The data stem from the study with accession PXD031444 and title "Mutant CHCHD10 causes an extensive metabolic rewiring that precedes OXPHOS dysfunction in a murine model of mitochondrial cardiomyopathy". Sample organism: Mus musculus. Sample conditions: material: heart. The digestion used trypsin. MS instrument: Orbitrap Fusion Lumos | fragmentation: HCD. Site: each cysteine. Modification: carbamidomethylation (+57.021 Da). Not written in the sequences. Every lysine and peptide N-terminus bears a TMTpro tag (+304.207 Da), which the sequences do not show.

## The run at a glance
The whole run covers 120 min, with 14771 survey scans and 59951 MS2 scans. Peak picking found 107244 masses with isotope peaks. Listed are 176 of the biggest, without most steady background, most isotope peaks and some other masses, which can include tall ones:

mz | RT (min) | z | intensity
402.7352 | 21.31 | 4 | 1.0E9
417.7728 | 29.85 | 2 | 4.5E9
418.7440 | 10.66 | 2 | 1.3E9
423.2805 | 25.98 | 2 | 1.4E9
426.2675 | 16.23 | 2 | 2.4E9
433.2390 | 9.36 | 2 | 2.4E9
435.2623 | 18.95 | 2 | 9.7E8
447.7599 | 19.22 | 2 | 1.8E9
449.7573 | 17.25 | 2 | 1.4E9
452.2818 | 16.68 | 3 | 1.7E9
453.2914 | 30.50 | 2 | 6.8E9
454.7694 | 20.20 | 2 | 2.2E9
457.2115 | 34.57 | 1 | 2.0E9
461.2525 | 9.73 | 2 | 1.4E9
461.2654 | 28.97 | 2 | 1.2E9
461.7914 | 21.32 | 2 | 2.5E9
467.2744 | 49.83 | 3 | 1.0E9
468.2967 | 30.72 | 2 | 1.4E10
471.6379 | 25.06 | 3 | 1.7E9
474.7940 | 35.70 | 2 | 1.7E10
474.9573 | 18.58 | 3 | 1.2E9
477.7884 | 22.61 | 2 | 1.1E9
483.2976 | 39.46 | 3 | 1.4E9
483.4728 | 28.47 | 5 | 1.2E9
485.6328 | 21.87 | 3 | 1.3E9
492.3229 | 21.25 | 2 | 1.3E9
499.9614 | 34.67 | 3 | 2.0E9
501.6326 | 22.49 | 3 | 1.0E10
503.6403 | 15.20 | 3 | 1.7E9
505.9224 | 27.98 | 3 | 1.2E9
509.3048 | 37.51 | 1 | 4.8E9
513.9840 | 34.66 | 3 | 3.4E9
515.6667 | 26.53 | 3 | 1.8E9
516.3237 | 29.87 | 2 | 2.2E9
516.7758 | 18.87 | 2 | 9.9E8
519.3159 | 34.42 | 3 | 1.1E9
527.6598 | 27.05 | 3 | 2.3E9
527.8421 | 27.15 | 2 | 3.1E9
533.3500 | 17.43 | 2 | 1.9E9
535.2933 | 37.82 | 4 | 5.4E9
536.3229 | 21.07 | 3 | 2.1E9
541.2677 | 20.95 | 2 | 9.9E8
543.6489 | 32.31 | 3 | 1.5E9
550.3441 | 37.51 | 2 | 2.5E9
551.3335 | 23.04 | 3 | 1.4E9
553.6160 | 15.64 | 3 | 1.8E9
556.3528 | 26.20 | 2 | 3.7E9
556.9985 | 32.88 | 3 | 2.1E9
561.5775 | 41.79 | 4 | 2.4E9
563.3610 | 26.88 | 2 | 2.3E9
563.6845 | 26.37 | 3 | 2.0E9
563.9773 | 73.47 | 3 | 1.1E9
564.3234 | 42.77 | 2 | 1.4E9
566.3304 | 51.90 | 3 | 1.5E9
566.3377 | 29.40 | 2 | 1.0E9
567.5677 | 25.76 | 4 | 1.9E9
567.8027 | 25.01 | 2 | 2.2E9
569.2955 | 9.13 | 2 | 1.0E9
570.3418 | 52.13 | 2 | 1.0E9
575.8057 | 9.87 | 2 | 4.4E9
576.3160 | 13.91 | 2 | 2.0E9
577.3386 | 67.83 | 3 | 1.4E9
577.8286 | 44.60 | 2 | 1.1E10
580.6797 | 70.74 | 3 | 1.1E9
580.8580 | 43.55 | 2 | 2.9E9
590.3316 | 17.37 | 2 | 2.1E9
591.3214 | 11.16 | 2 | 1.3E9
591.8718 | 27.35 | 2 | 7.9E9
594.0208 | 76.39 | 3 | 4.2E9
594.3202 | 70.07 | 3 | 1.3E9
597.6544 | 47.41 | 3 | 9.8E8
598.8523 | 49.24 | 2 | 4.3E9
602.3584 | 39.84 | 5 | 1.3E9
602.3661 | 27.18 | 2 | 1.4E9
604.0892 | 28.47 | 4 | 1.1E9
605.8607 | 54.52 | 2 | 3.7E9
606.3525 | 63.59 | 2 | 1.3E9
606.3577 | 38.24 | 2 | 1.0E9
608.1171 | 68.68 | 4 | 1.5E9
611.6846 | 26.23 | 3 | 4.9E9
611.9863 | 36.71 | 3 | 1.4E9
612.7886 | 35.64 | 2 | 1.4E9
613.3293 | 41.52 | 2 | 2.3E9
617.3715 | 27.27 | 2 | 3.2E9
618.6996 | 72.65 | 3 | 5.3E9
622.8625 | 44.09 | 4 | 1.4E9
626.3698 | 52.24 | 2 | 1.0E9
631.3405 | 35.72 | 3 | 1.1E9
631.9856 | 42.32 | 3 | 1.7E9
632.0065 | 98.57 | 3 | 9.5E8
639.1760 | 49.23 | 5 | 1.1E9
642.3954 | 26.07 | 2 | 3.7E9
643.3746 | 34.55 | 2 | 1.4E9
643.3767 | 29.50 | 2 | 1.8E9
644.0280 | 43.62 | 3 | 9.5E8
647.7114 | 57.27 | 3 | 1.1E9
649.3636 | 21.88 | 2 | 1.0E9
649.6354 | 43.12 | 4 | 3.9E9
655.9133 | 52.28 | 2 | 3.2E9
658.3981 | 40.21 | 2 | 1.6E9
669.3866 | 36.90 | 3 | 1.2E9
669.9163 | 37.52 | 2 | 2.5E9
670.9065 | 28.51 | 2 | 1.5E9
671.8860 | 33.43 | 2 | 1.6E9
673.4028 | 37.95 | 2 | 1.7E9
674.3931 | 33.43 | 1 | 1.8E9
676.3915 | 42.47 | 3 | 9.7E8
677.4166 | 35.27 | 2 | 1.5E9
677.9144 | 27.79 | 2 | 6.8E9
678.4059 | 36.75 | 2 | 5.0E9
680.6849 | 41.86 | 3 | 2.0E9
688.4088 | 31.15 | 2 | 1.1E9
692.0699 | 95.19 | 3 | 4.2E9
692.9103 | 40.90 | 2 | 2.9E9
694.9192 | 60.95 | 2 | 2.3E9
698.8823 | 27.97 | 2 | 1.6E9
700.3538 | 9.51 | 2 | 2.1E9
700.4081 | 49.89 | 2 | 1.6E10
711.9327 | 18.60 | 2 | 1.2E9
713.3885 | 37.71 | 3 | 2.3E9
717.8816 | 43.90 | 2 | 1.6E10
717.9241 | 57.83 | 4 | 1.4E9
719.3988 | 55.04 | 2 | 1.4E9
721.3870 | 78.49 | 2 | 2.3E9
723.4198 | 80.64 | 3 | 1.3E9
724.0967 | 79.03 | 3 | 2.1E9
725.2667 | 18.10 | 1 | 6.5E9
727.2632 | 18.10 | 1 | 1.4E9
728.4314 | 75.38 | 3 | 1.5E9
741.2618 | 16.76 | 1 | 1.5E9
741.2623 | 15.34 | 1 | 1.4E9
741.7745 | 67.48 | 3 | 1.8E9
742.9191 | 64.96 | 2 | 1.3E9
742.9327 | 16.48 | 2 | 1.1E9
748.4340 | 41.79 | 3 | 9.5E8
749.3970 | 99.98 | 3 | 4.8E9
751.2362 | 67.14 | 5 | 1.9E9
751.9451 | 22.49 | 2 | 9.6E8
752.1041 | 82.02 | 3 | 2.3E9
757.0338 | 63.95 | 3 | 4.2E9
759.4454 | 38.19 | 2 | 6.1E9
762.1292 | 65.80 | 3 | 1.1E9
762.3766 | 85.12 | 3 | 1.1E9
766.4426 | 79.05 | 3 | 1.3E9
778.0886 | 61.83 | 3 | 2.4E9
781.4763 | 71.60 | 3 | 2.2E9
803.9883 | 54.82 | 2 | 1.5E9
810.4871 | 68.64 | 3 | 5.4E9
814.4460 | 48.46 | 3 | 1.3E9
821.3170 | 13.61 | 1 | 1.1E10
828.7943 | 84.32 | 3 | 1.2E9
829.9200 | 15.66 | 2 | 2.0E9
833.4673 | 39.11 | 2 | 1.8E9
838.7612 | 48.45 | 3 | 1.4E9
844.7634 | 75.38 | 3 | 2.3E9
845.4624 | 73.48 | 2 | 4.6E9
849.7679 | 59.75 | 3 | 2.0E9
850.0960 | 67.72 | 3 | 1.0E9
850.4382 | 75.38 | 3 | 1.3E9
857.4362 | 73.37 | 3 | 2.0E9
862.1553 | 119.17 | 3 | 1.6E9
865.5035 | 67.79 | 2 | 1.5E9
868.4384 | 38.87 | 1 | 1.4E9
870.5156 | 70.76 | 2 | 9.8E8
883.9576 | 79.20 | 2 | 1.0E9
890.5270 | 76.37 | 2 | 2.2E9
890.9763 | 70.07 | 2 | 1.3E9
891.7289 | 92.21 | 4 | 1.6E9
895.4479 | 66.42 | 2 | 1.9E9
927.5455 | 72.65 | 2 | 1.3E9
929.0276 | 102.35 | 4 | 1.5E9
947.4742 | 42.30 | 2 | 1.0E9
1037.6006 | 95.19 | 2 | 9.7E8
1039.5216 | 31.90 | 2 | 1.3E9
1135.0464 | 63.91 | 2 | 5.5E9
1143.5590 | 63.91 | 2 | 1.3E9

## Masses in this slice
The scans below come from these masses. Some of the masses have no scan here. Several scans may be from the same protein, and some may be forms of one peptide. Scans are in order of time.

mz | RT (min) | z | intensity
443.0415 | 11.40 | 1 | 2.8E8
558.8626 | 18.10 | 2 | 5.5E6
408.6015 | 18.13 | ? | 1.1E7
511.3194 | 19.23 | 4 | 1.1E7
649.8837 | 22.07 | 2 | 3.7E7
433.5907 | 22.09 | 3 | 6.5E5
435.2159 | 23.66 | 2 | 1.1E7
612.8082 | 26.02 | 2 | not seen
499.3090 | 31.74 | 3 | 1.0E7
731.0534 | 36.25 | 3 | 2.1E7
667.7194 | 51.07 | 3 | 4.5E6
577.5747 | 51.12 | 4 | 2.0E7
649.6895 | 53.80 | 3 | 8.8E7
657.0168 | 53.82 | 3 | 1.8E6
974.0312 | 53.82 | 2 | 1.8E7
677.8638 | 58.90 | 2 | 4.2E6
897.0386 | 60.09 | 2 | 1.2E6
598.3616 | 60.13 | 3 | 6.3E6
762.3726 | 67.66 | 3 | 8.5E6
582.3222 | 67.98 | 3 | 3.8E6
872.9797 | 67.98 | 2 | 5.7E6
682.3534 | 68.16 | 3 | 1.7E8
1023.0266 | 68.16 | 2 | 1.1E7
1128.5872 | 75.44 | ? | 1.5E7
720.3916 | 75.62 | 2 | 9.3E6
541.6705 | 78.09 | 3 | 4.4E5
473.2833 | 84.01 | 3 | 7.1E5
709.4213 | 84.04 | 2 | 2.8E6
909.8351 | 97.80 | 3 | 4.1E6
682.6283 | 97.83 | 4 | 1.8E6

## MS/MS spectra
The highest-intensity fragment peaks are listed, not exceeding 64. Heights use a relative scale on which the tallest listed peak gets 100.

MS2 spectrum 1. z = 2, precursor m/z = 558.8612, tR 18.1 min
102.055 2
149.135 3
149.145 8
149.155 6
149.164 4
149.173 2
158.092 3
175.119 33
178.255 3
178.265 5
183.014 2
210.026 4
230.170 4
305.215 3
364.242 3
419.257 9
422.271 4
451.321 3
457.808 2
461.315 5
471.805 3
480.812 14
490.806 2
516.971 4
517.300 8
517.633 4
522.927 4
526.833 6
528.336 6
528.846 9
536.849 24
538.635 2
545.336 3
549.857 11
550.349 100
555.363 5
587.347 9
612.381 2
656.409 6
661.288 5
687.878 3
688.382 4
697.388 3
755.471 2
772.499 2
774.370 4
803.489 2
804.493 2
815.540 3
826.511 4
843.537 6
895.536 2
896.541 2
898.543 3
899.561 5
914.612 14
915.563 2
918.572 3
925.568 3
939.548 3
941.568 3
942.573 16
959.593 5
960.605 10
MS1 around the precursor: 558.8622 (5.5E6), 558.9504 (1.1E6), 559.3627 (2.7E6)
Annotation:
| m/z | ion |
|---|---|
| 175.119 | y1 |
| 555.363 | y5 |
| 656.409 | y6 |
| 461.315 | b1 |
| 772.499 | b4 |
| 843.537 | b5 |
| 422.271 | b5(2+) |
| 471.805 | b6(2+) |
| 158.092 | y1-NH3 |
| 545.336 | b2-NH3 |
| 755.471 | b4-NH3 |
| 826.511 | b5-NH3 |
| 815.540 | a5 |
| 549.857 | precursor-H2O(2+) |
| 550.349 | precursor-NH3(2+) |
| 305.215 | cleaved tag |
Potential peptides:
  RTPIAVR: 95%
Protein: Catalase (Cat, P24270)

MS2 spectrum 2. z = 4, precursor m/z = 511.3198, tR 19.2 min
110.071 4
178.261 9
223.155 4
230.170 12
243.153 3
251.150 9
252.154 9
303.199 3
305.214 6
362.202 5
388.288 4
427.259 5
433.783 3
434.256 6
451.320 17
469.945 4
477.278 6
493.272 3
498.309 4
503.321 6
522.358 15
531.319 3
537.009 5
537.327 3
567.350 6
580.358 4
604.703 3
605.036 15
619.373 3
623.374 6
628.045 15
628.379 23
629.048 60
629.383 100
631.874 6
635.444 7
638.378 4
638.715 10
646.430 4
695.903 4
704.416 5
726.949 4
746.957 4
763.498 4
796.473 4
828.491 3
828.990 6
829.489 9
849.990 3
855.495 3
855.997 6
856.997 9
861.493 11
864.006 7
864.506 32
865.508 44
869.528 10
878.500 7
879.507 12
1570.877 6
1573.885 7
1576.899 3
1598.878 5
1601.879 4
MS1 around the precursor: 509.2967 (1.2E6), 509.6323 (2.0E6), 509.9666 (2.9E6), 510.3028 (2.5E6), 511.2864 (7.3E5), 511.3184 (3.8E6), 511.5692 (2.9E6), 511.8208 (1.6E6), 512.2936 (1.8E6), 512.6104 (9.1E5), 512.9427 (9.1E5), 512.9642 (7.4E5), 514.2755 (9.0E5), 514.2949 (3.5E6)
Annotation:
| m/z | ion |
|---|---|
| 451.320 | y1 |
| 522.358 | y2 |
| 635.444 | y3 |
| 763.498 | y4 |
| 537.009 | y8(3+) |
| 434.256 | b1 |
| 433.783 | b2(2+) |
| 427.259 | b5(3+) |
| 704.416 | b6(2+) |
| 469.945 | b6(3+) |
| 796.473 | b8(2+) |
| 531.319 | b8(3+) |
| 503.321 | b3-NH3(2+) |
| 567.350 | b4-NH3(2+) |
| 631.874 | b5-NH3(2+) |
| 695.903 | b6-NH3(2+) |
| 305.214 | cleaved tag |
Potential peptides:
  EKRQEQIAK: 99%
Protein: Small ribosomal subunit protein eS6 (Rps6, P62754)

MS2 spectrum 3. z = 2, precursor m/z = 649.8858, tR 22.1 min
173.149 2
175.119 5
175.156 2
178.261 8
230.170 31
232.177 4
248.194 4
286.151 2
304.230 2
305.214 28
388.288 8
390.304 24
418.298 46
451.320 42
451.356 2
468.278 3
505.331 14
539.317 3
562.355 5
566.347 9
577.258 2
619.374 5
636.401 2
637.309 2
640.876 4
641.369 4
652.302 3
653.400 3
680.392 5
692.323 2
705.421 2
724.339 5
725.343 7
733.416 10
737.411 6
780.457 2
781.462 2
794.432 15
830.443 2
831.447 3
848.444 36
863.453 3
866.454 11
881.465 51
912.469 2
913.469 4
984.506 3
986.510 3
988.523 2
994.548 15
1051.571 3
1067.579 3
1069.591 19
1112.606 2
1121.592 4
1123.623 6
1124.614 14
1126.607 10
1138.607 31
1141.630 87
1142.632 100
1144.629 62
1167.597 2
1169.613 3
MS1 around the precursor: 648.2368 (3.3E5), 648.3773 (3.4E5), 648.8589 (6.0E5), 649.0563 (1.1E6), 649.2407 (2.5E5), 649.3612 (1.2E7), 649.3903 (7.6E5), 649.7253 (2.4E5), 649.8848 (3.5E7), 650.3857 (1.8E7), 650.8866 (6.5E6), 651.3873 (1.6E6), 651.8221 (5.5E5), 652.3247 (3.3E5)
Annotation:
| m/z | ion |
|---|---|
| 451.320 | y1 |
| 566.347 | y2 |
| 680.392 | y3 |
| 737.411 | y4 |
| 794.432 | y5 |
| 881.465 | y6 |
| 418.298 | b1 |
| 505.331 | b2 |
| 562.355 | b3 |
| 619.374 | b4 |
| 733.416 | b5 |
| 848.444 | b6 |
| 863.453 | y6-H2O |
| 390.304 | a1 |
| 705.421 | a5 |
| 640.876 | precursor-H2O(2+) |
| 641.369 | precursor-NH3(2+) |
| 305.214 | cleaved tag |
Potential peptides:
  ISGGNDK: 99%
Protein: Small ribosomal subunit protein eS6 (Rps6, P62754)

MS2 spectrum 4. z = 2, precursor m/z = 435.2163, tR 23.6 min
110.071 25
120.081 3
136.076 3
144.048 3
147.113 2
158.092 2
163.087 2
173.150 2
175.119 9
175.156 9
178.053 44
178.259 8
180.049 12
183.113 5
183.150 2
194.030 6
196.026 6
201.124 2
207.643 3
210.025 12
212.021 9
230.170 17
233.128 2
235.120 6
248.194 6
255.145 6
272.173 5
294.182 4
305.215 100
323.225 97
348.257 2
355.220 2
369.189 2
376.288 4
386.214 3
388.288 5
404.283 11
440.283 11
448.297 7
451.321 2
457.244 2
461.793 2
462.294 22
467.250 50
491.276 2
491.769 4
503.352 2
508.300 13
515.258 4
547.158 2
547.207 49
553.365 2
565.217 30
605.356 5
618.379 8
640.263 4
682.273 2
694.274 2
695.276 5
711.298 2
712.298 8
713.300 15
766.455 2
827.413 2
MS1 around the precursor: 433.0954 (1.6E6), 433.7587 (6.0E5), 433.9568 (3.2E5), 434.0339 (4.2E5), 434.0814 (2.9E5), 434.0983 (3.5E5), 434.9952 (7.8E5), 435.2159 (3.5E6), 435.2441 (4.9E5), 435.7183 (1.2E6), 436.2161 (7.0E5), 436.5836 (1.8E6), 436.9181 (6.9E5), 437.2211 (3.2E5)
Annotation: nothing assigned
Potential peptides: unidentified

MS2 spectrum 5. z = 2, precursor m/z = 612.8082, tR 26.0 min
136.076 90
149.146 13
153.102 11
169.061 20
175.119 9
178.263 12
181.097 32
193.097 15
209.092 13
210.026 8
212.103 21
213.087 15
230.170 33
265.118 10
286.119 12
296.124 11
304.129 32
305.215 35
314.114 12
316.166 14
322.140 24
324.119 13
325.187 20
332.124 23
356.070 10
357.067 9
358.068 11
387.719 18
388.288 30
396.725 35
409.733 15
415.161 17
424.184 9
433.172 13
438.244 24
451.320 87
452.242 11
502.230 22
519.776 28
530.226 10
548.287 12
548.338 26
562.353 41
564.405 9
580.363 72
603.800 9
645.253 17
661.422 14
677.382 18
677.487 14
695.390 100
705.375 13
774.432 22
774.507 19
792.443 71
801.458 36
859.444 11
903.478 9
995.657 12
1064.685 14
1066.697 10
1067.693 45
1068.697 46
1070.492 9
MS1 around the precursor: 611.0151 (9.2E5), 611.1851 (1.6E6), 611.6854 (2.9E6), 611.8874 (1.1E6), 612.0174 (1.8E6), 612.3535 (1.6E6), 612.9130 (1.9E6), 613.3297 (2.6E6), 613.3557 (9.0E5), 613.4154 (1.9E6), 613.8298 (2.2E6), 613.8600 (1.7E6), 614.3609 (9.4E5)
Annotation: nothing assigned
Potential peptides: unidentified

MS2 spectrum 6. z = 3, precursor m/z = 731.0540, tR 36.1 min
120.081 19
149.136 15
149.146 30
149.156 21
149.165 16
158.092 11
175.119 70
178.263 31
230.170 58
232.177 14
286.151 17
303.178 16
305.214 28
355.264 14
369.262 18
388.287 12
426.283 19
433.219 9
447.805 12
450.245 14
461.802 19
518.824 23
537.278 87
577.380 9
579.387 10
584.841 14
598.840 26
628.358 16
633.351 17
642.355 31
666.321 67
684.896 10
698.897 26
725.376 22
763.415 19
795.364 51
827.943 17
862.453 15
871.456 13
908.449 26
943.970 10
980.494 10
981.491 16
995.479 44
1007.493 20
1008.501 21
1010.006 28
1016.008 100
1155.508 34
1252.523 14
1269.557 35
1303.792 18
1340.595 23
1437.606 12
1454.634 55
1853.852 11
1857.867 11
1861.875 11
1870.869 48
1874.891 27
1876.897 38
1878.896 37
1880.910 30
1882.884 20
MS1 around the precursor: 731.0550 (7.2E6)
Annotation:
| m/z | ion |
|---|---|
| 175.119 | y1 |
| 303.178 | y2 |
| 450.245 | y3 |
| 537.278 | y4 |
| 666.321 | y5 |
| 795.364 | y6 |
| 908.449 | y7 |
| 995.479 | y8 |
| 1155.508 | y9 |
| 1269.557 | y10 |
| 1340.595 | y11 |
| 1454.634 | y12 |
| 369.262 | b1(2+) |
| 426.283 | b2(2+) |
| 461.802 | b3(2+) |
| 518.824 | b4(2+) |
| 598.840 | b5(2+) |
| 642.355 | b6(2+) |
| 698.897 | b7(2+) |
| 763.415 | b8(2+) |
| 827.943 | b9(2+) |
| 871.456 | b10(2+) |
| 158.092 | y1-NH3 |
| 286.151 | y2-NH3 |
| 433.219 | y3-NH3 |
| 1252.523 | y10-NH3 |
| 1437.606 | y12-NH3 |
| 633.351 | b6-H2O(2+) |
| 862.453 | b10-H2O(2+) |
| 725.376 | precursor-NH3(3+) |
| 120.081 | imm(F) |
| 305.214 | cleaved tag |
Potential peptides:
  KNANCSIEESFQR: 99%
Protein: Hydroxymethylglutaryl-CoA lyase, mitochondrial (Hmgcl, P38060)

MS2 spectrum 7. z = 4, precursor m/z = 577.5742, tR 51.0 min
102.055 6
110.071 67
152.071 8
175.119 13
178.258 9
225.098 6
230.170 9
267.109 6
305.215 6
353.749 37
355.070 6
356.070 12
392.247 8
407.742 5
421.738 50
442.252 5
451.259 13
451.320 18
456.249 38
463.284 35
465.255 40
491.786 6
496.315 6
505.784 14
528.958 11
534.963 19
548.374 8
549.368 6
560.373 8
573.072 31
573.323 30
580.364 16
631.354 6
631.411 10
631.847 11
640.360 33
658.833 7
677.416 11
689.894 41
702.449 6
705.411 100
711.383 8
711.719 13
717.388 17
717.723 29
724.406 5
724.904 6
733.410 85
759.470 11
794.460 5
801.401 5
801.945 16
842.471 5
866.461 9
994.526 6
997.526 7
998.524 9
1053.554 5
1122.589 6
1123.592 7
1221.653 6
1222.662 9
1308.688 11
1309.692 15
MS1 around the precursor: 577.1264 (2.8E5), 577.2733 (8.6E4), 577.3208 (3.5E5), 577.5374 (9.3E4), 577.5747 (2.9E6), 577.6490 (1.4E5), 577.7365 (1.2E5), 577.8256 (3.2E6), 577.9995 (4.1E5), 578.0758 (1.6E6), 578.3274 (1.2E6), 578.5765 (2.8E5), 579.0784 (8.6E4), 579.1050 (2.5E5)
Annotation:
| m/z | ion |
|---|---|
| 175.119 | y1 |
| 353.749 | y3(2+) |
| 496.315 | y6(2+) |
| 640.360 | y8(2+) |
| 689.894 | y9(2+) |
| 733.410 | y10(2+) |
| 801.945 | y11(2+) |
| 534.963 | y11(3+) |
| 866.461 | y12(2+) |
| 392.247 | b1 |
| 463.284 | b2 |
| 705.411 | b4 |
| 842.471 | b5 |
| 421.738 | b5(2+) |
| 465.255 | b6(2+) |
| 658.833 | b9(2+) |
| 801.401 | b12(2+) |
| 631.354 | y8-H2O(2+) |
| 631.847 | y8-NH3(2+) |
| 724.406 | y10-H2O(2+) |
| 724.904 | y10-NH3(2+) |
| 456.249 | b6-H2O(2+) |
| 505.784 | b7-H2O(2+) |
| 548.374 | a3 |
| 677.416 | a4 |
| 573.072 | precursor-H2O(4+) |
| 573.323 | precursor-NH3(4+) |
| 225.098 | internal-HS |
| 267.109 | internal-EH |
| 102.055 | imm(E) |
| 110.071 | imm(H) |
| 305.215 | cleaved tag |
Potential peptides:
  SALEHSVQCAVDVKR: 99%
Protein: Catalase (Cat, P24270)

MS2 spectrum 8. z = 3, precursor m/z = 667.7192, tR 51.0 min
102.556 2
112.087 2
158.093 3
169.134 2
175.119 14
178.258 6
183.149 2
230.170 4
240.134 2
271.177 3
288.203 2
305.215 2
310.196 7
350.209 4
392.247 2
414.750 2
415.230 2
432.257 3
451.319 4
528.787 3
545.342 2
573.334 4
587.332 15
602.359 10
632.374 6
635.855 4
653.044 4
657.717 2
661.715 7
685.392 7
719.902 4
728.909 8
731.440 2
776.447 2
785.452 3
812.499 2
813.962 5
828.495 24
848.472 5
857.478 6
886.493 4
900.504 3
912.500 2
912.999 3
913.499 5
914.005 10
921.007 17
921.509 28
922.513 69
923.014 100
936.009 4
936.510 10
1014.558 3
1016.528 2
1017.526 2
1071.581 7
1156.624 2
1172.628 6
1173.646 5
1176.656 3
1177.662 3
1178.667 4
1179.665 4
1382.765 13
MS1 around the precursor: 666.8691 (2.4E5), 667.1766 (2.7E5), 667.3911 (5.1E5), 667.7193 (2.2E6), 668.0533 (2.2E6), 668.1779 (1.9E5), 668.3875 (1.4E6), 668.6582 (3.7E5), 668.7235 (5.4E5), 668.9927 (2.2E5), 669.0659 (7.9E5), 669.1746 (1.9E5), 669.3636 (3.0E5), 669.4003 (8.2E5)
Annotation:
| m/z | ion |
|---|---|
| 175.119 | y1 |
| 288.203 | y2 |
| 432.257 | y4 |
| 545.342 | y5 |
| 632.374 | y6 |
| 731.440 | y7 |
| 828.495 | y8 |
| 414.750 | y8(2+) |
| 1014.558 | y10 |
| 1071.581 | y11 |
| 1172.628 | y12 |
| 1382.765 | y14 |
| 392.247 | b1 |
| 310.196 | b3(2+) |
| 1173.646 | b9 |
| 587.332 | b9(2+) |
| 635.855 | b10(2+) |
| 685.392 | b11(2+) |
| 728.909 | b12(2+) |
| 785.452 | b13(2+) |
| 813.962 | b14(2+) |
| 857.478 | b15(2+) |
| 158.093 | y1-NH3 |
| 271.177 | y2-NH3 |
| 415.230 | y4-NH3 |
| 602.359 | b3-NH3 |
| 350.209 | b4-NH3(2+) |
| 812.499 | b5-NH3 |
| 1156.624 | b9-NH3 |
| 719.902 | b12-H2O(2+) |
| 776.447 | b13-H2O(2+) |
| 848.472 | b15-H2O(2+) |
| 661.715 | precursor-H2O(3+) |
| 112.087 | imm(R-NH3) |
| 305.215 | cleaved tag |
Potential peptides:
  SARPLTGGEPVSLGSLR: 99%
Protein: Glutathione peroxidase 1 (Gpx1, P11352)

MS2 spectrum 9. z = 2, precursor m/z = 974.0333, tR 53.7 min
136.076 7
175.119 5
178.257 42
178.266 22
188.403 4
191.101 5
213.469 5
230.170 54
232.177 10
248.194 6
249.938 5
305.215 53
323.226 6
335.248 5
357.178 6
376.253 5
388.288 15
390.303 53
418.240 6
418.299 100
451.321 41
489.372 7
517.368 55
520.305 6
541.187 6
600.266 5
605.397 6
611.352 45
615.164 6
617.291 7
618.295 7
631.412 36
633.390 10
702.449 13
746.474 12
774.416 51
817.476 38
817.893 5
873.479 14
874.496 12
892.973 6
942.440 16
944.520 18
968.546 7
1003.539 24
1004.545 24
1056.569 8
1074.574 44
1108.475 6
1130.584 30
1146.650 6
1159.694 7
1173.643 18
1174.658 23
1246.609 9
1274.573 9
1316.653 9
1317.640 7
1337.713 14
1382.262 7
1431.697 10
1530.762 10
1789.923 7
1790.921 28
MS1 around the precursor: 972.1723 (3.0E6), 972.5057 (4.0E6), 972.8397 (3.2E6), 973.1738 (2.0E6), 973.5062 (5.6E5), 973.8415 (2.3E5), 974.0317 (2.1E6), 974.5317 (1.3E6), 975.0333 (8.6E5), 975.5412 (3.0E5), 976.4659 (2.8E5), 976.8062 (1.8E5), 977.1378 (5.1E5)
Annotation:
| m/z | ion |
|---|---|
| 451.321 | y1 |
| 611.352 | y2 |
| 774.416 | y3 |
| 873.479 | y4 |
| 944.520 | y5 |
| 1130.584 | y7 |
| 1316.653 | y9 |
| 418.299 | b1 |
| 517.368 | b2 |
| 631.412 | b3 |
| 702.449 | b4 |
| 817.476 | b5 |
| 874.496 | b6 |
| 1003.539 | b7 |
| 1074.574 | b8 |
| 1173.643 | b9 |
| 1056.569 | b8-H2O |
| 390.303 | a1 |
| 489.372 | a2 |
| 357.178 | internal-GEAV |
| 136.076 | imm(Y) |
| 305.215 | cleaved tag |
| 1004.545 | b7 13C |
Potential peptides:
  LVNADGEAVYCK: 99%
Protein: Catalase (Cat, P24270)

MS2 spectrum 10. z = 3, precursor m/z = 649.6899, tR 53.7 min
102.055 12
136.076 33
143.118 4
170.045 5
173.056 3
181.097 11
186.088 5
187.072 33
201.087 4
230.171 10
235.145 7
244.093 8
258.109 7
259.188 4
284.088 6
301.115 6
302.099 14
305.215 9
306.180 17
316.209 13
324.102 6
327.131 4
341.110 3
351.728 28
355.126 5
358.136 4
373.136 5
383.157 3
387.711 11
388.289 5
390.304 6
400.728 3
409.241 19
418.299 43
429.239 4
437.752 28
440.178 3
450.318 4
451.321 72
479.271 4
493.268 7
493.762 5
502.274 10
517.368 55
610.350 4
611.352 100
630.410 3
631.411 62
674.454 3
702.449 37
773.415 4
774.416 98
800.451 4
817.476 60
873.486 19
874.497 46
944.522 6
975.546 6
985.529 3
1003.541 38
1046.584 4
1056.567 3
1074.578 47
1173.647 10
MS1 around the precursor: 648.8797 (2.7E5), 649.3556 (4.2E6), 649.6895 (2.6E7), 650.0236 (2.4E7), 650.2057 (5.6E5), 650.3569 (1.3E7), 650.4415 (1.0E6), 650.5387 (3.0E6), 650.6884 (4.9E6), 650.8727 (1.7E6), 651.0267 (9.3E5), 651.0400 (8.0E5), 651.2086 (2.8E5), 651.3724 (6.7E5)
Same neutral mass as scan 9, at another charge and at about the same time. Shared peaks include that scan's b7, b8, b9, y1, y2, y3, y4 and y5.
Annotation:
| m/z | ion |
|---|---|
| 451.321 | y1 |
| 611.352 | y2 |
| 306.180 | y2(2+) |
| 774.416 | y3 |
| 387.711 | y3(2+) |
| 873.486 | y4 |
| 944.522 | y5 |
| 418.299 | b1 |
| 517.368 | b2 |
| 631.411 | b3 |
| 702.449 | b4 |
| 817.476 | b5 |
| 874.497 | b6 |
| 1003.541 | b7 |
| 1074.578 | b8 |
| 1173.647 | b9 |
| 800.451 | b5-NH3 |
| 985.529 | b7-H2O |
| 1056.567 | b8-H2O |
| 390.304 | a1 |
| 674.454 | a4 |
| 975.546 | a7 |
| 1046.584 | a8 |
| 173.056 | internal-DG |
| 186.088 | internal-NA |
| 187.072 | internal-AD |
| 201.087 | internal-EA |
| 244.093 | internal-ADG |
| 258.109 | internal-GEA |
| 284.088 | internal-DGE-H2O |
| 301.115 | internal-NAD |
| 302.099 | internal-DGE |
| 324.102 | internal-YC |
| 358.136 | internal-NADG |
| 373.136 | internal-ADGE |
| 102.055 | imm(E) |
| 136.076 | imm(Y) |
| 305.215 | cleaved tag |
Potential peptides:
  LVNADGEAVYCK: 99%
Protein: Catalase (Cat, P24270)

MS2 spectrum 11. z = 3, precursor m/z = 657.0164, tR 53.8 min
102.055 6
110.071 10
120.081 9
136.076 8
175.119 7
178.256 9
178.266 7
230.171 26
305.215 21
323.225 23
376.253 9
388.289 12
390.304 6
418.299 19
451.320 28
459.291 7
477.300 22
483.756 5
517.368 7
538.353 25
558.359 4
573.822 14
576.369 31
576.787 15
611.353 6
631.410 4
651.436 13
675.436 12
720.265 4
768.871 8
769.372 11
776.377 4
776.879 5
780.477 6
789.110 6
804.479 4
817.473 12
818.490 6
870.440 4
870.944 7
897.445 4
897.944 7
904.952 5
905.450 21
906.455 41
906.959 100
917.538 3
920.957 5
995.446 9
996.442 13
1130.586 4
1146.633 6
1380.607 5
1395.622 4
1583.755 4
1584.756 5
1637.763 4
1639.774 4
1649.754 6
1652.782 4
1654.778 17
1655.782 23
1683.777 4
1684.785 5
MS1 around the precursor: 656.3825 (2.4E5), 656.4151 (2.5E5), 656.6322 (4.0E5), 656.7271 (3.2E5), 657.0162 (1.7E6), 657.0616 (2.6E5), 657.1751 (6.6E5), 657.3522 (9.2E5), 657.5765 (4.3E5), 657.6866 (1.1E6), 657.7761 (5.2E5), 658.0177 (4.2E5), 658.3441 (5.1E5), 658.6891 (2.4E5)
Annotation:
| m/z | ion |
|---|---|
| 451.320 | y1 |
| 611.353 | y2 |
| 576.787 | y7(2+) |
| 776.377 | y11(2+) |
| 418.299 | b1 |
| 517.368 | b2 |
| 631.410 | b3 |
| 817.473 | b5 |
| 390.304 | a1 |
| 136.076 | imm(Y) |
| 305.215 | cleaved tag |
| 776.879 | y11(2+) 13C |
Potential peptides:
  LVNADGEAVYCK with a sodium ion in place of a proton (+21.982 Da); the site is not settled: 40%
Protein: Catalase (Cat, P24270), if the peptide is right

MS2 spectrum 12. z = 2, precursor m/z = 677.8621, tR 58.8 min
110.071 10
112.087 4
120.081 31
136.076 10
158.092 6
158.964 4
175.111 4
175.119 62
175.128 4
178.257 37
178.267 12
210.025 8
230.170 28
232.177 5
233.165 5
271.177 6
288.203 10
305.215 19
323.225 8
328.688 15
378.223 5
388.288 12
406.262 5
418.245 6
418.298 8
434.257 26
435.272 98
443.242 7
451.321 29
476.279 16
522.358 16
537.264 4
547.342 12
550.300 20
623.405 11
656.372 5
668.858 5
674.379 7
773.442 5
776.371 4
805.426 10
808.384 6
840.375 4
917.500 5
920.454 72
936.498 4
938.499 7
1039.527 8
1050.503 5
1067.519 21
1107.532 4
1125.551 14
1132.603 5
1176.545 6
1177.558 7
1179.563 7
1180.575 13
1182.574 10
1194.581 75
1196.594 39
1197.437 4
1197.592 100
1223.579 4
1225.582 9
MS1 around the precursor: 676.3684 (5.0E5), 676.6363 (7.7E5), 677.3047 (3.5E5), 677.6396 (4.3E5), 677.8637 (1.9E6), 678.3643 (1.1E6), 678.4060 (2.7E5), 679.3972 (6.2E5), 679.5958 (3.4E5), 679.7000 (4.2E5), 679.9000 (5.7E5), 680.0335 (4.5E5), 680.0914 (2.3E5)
Annotation:
| m/z | ion |
|---|---|
| 175.119 | y1 |
| 288.203 | y2 |
| 435.272 | y3 |
| 550.300 | y4 |
| 808.384 | y6 |
| 434.257 | b1 |
| 547.342 | b2 |
| 805.426 | b4 |
| 920.454 | b5 |
| 1067.519 | b6 |
| 158.092 | y1-NH3 |
| 271.177 | y2-NH3 |
| 418.245 | y3-NH3 |
| 406.262 | a1 |
| 1039.527 | a6 |
| 668.858 | precursor-H2O(2+) |
| 112.087 | imm(R-NH3) |
| 120.081 | imm(F) |
| 305.215 | cleaved tag |
Potential peptides:
  ELEEDFIR: 99%
Protein: Coactosin-like protein (Cotl1, Q9CQI6)

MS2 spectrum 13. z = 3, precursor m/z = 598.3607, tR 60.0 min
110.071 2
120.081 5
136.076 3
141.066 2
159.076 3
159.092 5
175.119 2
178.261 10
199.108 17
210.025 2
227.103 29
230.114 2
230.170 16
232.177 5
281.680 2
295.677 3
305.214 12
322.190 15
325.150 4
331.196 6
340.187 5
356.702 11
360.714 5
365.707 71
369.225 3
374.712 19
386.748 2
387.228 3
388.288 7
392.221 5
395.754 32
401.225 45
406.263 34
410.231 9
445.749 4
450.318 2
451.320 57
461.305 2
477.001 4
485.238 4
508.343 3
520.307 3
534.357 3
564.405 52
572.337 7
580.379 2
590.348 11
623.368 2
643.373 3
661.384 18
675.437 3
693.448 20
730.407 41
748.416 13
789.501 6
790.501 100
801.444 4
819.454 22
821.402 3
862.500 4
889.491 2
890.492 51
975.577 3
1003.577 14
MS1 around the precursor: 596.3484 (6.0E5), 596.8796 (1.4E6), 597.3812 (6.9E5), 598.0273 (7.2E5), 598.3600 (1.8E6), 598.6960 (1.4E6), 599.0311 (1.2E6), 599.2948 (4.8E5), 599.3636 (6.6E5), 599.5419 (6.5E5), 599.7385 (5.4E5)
Annotation:
| m/z | ion |
|---|---|
| 451.320 | y1 |
| 564.405 | y2 |
| 693.448 | y3 |
| 790.501 | y4 |
| 395.754 | y4(2+) |
| 406.263 | b1 |
| 590.348 | b3 |
| 661.384 | b4 |
| 748.416 | b5 |
| 819.454 | b6 |
| 890.492 | b7 |
| 1003.577 | b8 |
| 675.437 | y3-H2O |
| 386.748 | y4-H2O(2+) |
| 572.337 | b3-H2O |
| 643.373 | b4-H2O |
| 730.407 | b5-H2O |
| 801.444 | b6-H2O |
| 862.500 | a7 |
| 975.577 | a8 |
| 141.066 | internal-SA-H2O |
| 159.076 | internal-SA |
| 199.108 | internal-PE-CO |
| 227.103 | internal-PE |
| 230.114 | internal-ASA |
| 340.187 | internal-LPE |
| 485.238 | internal-PSASAA |
| 305.214 | cleaved tag |
Potential peptides:
  TPSASAALPELK: 99%
Protein: Nicotinamide/nicotinic acid mononucleotide adenylyltransferase 3 (Nmnat3, Q99JR6)

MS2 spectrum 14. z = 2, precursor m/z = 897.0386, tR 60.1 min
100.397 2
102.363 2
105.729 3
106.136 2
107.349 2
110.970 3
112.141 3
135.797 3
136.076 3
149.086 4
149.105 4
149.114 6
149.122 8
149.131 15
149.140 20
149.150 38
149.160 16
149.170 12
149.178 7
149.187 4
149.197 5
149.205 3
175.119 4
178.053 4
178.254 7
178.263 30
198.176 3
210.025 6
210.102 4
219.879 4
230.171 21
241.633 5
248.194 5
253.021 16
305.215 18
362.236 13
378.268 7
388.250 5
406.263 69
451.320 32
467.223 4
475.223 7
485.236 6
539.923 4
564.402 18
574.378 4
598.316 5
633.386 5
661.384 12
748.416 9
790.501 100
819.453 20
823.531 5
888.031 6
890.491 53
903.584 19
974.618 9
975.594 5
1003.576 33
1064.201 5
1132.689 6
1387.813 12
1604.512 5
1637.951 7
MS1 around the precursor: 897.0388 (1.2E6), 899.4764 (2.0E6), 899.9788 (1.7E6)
The same neutral mass as scan 13, in a different charge state and at about the same time. Recurring here: scan 13's b4, b5, b6, b7, b8, y1, y2 and y4.
Annotation:
| m/z | ion |
|---|---|
| 451.320 | y1 |
| 564.402 | y2 |
| 790.501 | y4 |
| 903.584 | y5 |
| 974.618 | y6 |
| 1132.689 | y8 |
| 1387.813 | y11 |
| 406.263 | b1 |
| 661.384 | b4 |
| 748.416 | b5 |
| 819.453 | b6 |
| 890.491 | b7 |
| 1003.576 | b8 |
| 378.268 | a1 |
| 633.386 | a4 |
| 888.031 | precursor-H2O(2+) |
| 485.236 | internal-PSASAA |
| 305.215 | cleaved tag |
Potential peptides:
  TPSASAALPELK: 99%
Protein: Nicotinamide/nicotinic acid mononucleotide adenylyltransferase 3 (Nmnat3, Q99JR6)

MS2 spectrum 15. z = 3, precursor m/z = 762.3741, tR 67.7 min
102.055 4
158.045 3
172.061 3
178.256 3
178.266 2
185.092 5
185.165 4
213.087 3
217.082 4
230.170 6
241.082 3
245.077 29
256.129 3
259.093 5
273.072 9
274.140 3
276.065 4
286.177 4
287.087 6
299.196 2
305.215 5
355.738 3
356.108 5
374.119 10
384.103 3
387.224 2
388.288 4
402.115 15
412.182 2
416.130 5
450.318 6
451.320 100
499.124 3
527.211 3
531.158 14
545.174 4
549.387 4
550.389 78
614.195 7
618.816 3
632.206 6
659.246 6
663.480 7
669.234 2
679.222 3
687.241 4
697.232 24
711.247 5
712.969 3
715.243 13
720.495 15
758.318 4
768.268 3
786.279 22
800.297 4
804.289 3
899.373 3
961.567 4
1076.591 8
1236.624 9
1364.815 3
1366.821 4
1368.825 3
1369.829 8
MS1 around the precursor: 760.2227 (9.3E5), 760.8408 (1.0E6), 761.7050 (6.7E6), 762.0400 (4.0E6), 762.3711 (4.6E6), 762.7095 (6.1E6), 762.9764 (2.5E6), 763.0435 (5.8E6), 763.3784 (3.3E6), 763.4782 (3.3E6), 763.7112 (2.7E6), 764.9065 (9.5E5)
Annotation: nothing assigned
Potential peptides: not identified

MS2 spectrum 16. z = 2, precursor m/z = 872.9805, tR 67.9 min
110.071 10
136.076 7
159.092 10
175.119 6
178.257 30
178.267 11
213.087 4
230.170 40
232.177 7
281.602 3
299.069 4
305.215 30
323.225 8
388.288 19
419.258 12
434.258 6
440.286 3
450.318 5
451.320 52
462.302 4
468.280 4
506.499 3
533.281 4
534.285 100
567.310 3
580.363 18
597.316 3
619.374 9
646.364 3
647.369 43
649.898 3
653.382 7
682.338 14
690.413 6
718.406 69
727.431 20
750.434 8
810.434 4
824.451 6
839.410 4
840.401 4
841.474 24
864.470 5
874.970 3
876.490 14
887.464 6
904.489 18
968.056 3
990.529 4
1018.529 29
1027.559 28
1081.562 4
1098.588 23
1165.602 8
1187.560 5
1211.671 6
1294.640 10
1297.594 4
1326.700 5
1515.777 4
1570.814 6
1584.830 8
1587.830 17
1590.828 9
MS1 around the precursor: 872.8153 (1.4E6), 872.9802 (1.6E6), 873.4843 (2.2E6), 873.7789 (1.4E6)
Annotation:
| m/z | ion |
|---|---|
| 451.320 | y1 |
| 580.363 | y2 |
| 727.431 | y3 |
| 841.474 | y4 |
| 1027.559 | y5 |
| 1098.588 | y6 |
| 1211.671 | y7 |
| 1326.700 | y8 |
| 419.258 | b1 |
| 534.285 | b2 |
| 647.369 | b3 |
| 718.406 | b4 |
| 904.489 | b5 |
| 1018.529 | b6 |
| 1165.602 | b7 |
| 1294.640 | b8 |
| 824.451 | y4-NH3 |
| 1081.562 | y6-NH3 |
| 887.464 | b5-NH3 |
| 619.374 | a3 |
| 690.413 | a4 |
| 876.490 | a5 |
| 990.529 | a6 |
| 864.470 | precursor-NH3(2+) |
| 159.092 | imm(W) |
| 305.215 | cleaved tag |
Potential peptides:
  NDIAWNFEK: 99%
Protein: Glutathione peroxidase 1 (Gpx1, P11352)

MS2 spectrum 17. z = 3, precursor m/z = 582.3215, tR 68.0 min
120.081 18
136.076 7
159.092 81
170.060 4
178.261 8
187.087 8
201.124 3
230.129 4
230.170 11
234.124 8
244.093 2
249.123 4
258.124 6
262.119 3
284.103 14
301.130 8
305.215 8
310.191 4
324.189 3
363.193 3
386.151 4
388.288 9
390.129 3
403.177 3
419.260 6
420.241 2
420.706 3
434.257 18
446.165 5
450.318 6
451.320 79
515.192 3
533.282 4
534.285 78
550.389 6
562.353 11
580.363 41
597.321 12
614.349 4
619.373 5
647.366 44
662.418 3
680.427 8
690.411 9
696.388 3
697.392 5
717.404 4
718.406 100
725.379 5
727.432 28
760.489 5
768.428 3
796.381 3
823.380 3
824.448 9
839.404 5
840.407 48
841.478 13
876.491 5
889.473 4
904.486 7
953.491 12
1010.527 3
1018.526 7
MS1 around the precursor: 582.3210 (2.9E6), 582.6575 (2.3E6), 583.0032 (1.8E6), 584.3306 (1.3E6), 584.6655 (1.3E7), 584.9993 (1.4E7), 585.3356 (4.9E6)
The same neutral mass as scan 16, at another charge and at about the same time. Shared peaks include scan 16's b3, b4, b5, b6, y1, y2, y3 and y4.
Annotation:
| m/z | ion |
|---|---|
| 451.320 | y1 |
| 580.363 | y2 |
| 727.432 | y3 |
| 841.478 | y4 |
| 419.260 | b1 |
| 534.285 | b2 |
| 647.366 | b3 |
| 718.406 | b4 |
| 904.486 | b5 |
| 1018.526 | b6 |
| 562.353 | y2-H2O |
| 824.448 | y4-NH3 |
| 1010.527 | y5-NH3 |
| 619.373 | a3 |
| 690.411 | a4 |
| 876.491 | a5 |
| 230.129 | internal-AW-CO |
| 234.124 | internal-NF-CO |
| 258.124 | internal-AW |
| 262.119 | internal-NF |
| 301.130 | internal-WN |
| 120.081 | imm(F) |
| 159.092 | imm(W) |
| 305.215 | cleaved tag |
Potential peptides:
  NDIAWNFEK: 99%
Protein: Glutathione peroxidase 1 (Gpx1, P11352)

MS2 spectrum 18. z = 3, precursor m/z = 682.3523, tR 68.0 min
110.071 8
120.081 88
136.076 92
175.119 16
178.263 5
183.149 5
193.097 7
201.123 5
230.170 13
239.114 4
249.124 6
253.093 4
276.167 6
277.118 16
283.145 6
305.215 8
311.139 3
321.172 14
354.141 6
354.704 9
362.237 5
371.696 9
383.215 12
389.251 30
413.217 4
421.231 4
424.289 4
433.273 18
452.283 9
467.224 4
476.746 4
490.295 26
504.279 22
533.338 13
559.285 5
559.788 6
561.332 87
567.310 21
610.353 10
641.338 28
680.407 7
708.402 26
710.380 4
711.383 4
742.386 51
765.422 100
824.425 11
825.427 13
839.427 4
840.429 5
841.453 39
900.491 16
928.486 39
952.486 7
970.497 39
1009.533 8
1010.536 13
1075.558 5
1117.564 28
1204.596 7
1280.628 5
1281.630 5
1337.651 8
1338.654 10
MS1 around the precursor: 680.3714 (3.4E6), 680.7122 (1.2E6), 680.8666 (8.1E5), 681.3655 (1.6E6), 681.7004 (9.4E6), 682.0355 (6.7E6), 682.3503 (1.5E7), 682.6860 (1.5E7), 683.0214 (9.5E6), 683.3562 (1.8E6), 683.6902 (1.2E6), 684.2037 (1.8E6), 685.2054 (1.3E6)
Annotation:
| m/z | ion |
|---|---|
| 175.119 | y1 |
| 276.167 | y2 |
| 389.251 | y3 |
| 504.279 | y4 |
| 641.338 | y5 |
| 321.172 | y5(2+) |
| 742.386 | y6 |
| 371.696 | y6(2+) |
| 841.453 | y7 |
| 421.231 | y7(2+) |
| 970.497 | y8 |
| 1117.564 | y9 |
| 559.285 | y9(2+) |
| 1280.628 | y10 |
| 1337.651 | y11 |
| 362.237 | b1 |
| 433.273 | b2 |
| 490.295 | b3 |
| 561.332 | b4 |
| 708.402 | b5 |
| 765.422 | b6 |
| 928.486 | b7 |
| 1075.558 | b8 |
| 1204.596 | b9 |
| 824.425 | y7-NH3 |
| 952.486 | y8-H2O |
| 476.746 | y8-H2O(2+) |
| 533.338 | a4 |
| 680.407 | a5 |
| 900.491 | a7 |
| 201.123 | internal-VT |
| 239.114 | internal-TH |
| 249.124 | internal-FE-CO |
| 253.093 | internal-HD |
| 277.118 | internal-FE |
| 283.145 | internal-YF-CO |
| 311.139 | internal-YF |
| 354.141 | internal-THD |
| 467.224 | internal-EVTH |
| 110.071 | imm(H) |
| 120.081 | imm(F) |
| 136.076 | imm(Y) |
| 305.215 | cleaved tag |
| 559.788 | y9(2+) 13C |
| 1281.630 | y10 13C |
| 1338.654 | y11 13C |
Potential peptides:
  GAGAFGYFEVTHDITR: 99%
Protein: Catalase (Cat, P24270)

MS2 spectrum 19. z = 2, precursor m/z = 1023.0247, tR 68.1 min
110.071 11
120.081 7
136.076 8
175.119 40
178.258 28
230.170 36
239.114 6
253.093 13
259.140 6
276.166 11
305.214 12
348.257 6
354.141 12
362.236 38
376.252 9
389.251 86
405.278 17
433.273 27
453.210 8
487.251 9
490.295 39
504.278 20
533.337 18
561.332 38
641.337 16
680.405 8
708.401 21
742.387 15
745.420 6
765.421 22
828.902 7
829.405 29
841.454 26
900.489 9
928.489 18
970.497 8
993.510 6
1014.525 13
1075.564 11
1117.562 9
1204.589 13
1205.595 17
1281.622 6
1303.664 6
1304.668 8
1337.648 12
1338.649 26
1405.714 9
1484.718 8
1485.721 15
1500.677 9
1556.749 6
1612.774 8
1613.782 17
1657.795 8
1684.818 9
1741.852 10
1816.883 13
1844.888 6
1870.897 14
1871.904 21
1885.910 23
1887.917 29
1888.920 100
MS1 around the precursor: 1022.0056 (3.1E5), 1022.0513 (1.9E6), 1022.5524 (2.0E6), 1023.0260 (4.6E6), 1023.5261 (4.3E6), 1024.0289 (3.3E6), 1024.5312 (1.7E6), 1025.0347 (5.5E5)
Same neutral mass as scan 18, at another charge and at about the same time. Shared peaks include that scan's y3, y4, y5, y6, y7, y8, y9 and y11.
Annotation:
| m/z | ion |
|---|---|
| 175.119 | y1 |
| 276.166 | y2 |
| 389.251 | y3 |
| 504.278 | y4 |
| 641.337 | y5 |
| 742.387 | y6 |
| 841.454 | y7 |
| 970.497 | y8 |
| 1117.562 | y9 |
| 1337.648 | y11 |
| 1484.718 | y12 |
| 1612.774 | y14 |
| 362.236 | b1 |
| 433.273 | b2 |
| 490.295 | b3 |
| 561.332 | b4 |
| 708.401 | b5 |
| 765.421 | b6 |
| 928.489 | b7 |
| 1204.589 | b9 |
| 1303.664 | b10 |
| 828.902 | b13(2+) |
| 259.140 | y2-NH3 |
| 487.251 | y4-NH3 |
| 405.278 | a2 |
| 533.337 | a4 |
| 680.405 | a5 |
| 900.489 | a7 |
| 239.114 | internal-TH |
| 253.093 | internal-HD |
| 354.141 | internal-THD |
| 453.210 | internal-VTHD |
| 110.071 | imm(H) |
| 120.081 | imm(F) |
| 136.076 | imm(Y) |
| 305.214 | cleaved tag |
| 1205.595 | b9 13C |
| 1304.668 | b10 13C |
Potential peptides:
  GAGAFGYFEVTHDITR: 99%
Protein: Catalase (Cat, P24270)

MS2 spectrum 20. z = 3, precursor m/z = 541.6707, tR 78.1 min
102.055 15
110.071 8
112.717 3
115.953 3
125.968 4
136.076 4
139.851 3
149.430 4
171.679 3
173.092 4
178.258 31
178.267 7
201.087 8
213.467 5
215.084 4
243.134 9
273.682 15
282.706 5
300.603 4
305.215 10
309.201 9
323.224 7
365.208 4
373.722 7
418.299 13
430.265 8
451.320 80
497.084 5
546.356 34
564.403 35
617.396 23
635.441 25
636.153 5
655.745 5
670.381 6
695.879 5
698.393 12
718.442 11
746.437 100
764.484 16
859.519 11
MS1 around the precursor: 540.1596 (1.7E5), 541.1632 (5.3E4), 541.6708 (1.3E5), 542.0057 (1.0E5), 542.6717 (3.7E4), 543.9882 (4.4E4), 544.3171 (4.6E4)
Annotation:
| m/z | ion |
|---|---|
| 451.320 | y1 |
| 564.403 | y2 |
| 282.706 | y2(2+) |
| 635.441 | y3 |
| 764.484 | y4 |
| 418.299 | b1 |
| 546.356 | b2 |
| 617.396 | b3 |
| 746.437 | b4 |
| 859.519 | b5 |
| 718.442 | a4 |
| 173.092 | internal-AE-CO |
| 201.087 | internal-AE |
| 243.134 | internal-EI |
| 102.055 | imm(E) |
| 305.215 | cleaved tag |
Potential peptides:
  LQAEIEALK: 99%
Protein: Keratin, type II cytoskeletal 8 (Krt8, P11679) (or a close relative)

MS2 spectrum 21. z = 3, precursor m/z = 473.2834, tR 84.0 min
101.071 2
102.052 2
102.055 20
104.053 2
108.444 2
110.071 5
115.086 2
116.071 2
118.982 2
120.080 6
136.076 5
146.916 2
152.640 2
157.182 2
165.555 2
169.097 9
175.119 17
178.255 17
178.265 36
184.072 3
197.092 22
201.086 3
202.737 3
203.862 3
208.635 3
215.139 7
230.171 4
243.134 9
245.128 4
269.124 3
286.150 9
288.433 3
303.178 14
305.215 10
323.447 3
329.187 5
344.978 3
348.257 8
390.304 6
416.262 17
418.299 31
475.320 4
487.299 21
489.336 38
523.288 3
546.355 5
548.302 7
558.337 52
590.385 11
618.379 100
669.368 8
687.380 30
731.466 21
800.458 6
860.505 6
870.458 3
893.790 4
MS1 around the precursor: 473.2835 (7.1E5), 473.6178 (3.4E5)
Annotation:
| m/z | ion |
|---|---|
| 175.119 | y1 |
| 303.178 | y2 |
| 416.262 | y3 |
| 208.635 | y3(2+) |
| 487.299 | y4 |
| 558.337 | y5 |
| 687.380 | y6 |
| 800.458 | y7 |
| 418.299 | b1 |
| 489.336 | b2 |
| 618.379 | b3 |
| 731.466 | b4 |
| 860.505 | b5 |
| 286.150 | y2-NH3 |
| 669.368 | y6-H2O |
| 390.304 | a1 |
| 590.385 | a3 |
| 201.086 | internal-AE |
| 215.139 | internal-EL-CO |
| 243.134 | internal-EL |
| 101.071 | imm(Q) |
| 102.055 | imm(E) |
| 305.215 | cleaved tag |
Potential peptides:
  LAELEAALQR: 99%
Protein: Keratin, type II cytoskeletal 8 (Krt8, P11679) (or a close relative)

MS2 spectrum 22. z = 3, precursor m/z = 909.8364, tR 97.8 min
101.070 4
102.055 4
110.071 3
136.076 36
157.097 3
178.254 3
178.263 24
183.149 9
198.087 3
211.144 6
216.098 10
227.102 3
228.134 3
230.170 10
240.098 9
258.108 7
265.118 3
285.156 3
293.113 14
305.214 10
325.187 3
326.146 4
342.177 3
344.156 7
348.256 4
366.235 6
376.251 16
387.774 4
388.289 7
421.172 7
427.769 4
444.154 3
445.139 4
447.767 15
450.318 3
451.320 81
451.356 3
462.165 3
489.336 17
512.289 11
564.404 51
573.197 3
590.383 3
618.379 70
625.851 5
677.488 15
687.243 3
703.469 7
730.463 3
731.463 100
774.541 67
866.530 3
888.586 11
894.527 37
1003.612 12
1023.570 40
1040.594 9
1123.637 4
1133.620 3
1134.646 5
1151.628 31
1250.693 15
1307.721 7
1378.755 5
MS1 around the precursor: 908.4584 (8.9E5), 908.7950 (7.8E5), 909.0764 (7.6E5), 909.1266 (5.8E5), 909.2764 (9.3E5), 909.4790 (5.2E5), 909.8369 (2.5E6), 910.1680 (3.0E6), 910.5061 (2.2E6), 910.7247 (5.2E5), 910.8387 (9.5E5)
Annotation:
| m/z | ion |
|---|---|
| 451.320 | y1 |
| 564.404 | y2 |
| 677.488 | y3 |
| 774.541 | y4 |
| 387.774 | y4(2+) |
| 888.586 | y5 |
| 1003.612 | y6 |
| 1134.646 | y7 |
| 376.251 | b1 |
| 489.336 | b2 |
| 618.379 | b3 |
| 731.463 | b4 |
| 894.527 | b5 |
| 1023.570 | b6 |
| 1151.628 | b7 |
| 1250.693 | b8 |
| 1307.721 | b9 |
| 1378.755 | b10 |
| 1133.620 | b7-H2O |
| 348.256 | a1 |
| 590.383 | a3 |
| 703.469 | a4 |
| 866.530 | a5 |
| 1123.637 | a7 |
| 157.097 | internal-VG |
| 183.149 | internal-PL-CO |
| 198.087 | internal-NT-H2O |
| 211.144 | internal-PL |
| 216.098 | internal-NT |
| 228.134 | internal-QV |
| 240.098 | internal-EQ-H2O |
| 258.108 | internal-EQ |
| 265.118 | internal-YE-CO |
| 285.156 | internal-QVG |
| 293.113 | internal-YE |
| 325.187 | internal-NPL |
| 342.177 | internal-VGAN |
| 344.156 | internal-GANT |
| 421.172 | internal-YEQ |
| 462.165 | internal-NTMD |
| 101.070 | imm(Q) |
| 102.055 | imm(E) |
| 136.076 | imm(Y) |
| 305.214 | cleaved tag |
Potential peptides:
  AIEIYEQVGANTMDNPLLK: 99%
Protein: Beta-soluble NSF attachment protein (Napb, P28663)

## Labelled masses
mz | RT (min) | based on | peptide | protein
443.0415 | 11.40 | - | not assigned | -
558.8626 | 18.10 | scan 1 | RTPIAVR | Cat
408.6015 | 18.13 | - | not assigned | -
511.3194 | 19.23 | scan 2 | EKRQEQIAK | Rps6
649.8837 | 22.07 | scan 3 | ISGGNDK | Rps6
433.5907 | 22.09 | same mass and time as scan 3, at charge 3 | ISGGNDK | Rps6
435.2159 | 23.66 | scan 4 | not assigned | -
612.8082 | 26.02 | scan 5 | not assigned | -
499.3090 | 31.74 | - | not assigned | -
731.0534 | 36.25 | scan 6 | KNANCSIEESFQR | Hmgcl
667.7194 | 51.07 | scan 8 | SARPLTGGEPVSLGSLR | Gpx1
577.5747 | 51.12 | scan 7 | SALEHSVQCAVDVKR | Cat
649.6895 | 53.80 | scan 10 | LVNADGEAVYCK | Cat
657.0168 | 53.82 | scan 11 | LVNADGEAVYCK + a sodium ion in place of a proton (+21.982 Da) (site open) (only a guess) | Cat, if the peptide is right
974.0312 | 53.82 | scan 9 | LVNADGEAVYCK | Cat
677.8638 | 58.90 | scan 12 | ELEEDFIR | Cotl1
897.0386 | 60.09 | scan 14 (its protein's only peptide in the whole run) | TPSASAALPELK | Nmnat3 (rests on one peptide)
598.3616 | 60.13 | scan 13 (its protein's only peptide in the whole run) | TPSASAALPELK | Nmnat3 (rests on one peptide)
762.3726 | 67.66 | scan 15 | not assigned | -
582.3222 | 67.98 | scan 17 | NDIAWNFEK | Gpx1
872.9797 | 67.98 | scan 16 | NDIAWNFEK | Gpx1
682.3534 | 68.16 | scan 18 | GAGAFGYFEVTHDITR | Cat
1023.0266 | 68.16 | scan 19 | GAGAFGYFEVTHDITR | Cat
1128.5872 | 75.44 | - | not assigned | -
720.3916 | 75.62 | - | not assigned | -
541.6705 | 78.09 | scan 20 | LQAEIEALK | Krt8 (or a close relative)
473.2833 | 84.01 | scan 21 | LAELEAALQR | Krt8 (or a close relative)
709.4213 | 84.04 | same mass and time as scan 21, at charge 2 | LAELEAALQR | Krt8 (or a close relative)
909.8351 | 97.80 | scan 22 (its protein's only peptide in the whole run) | AIEIYEQVGANTMDNPLLK | Napb (rests on one peptide)
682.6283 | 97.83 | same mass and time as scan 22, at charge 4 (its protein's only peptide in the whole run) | AIEIYEQVGANTMDNPLLK | Napb (rests on one peptide)

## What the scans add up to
- Scans 1, 7, 9, 10, 18 and 19: 4 peptides of Catalase (Cat, P24270). These scans cover residues 78-93, 106-112, 222-233 and 417-431 of its 527 residues. Scan 11 may belong here too.
- Scans 2 and 3: 2 peptides of Small ribosomal subunit protein eS6 (Rps6, P62754). These scans cover residues 52-58 and 222-230 of its 249 residues.
- Scans 8, 16 and 17: 2 peptides of Glutathione peroxidase 1 (Gpx1, P11352). These scans cover residues 18-34 and 156-164 of its 201 residues.
- Scans 20 and 21: 2 peptides of Keratin, type II cytoskeletal 8 (Krt8, P11679). These scans cover residues 323-331 and 359-368 of its 490 residues.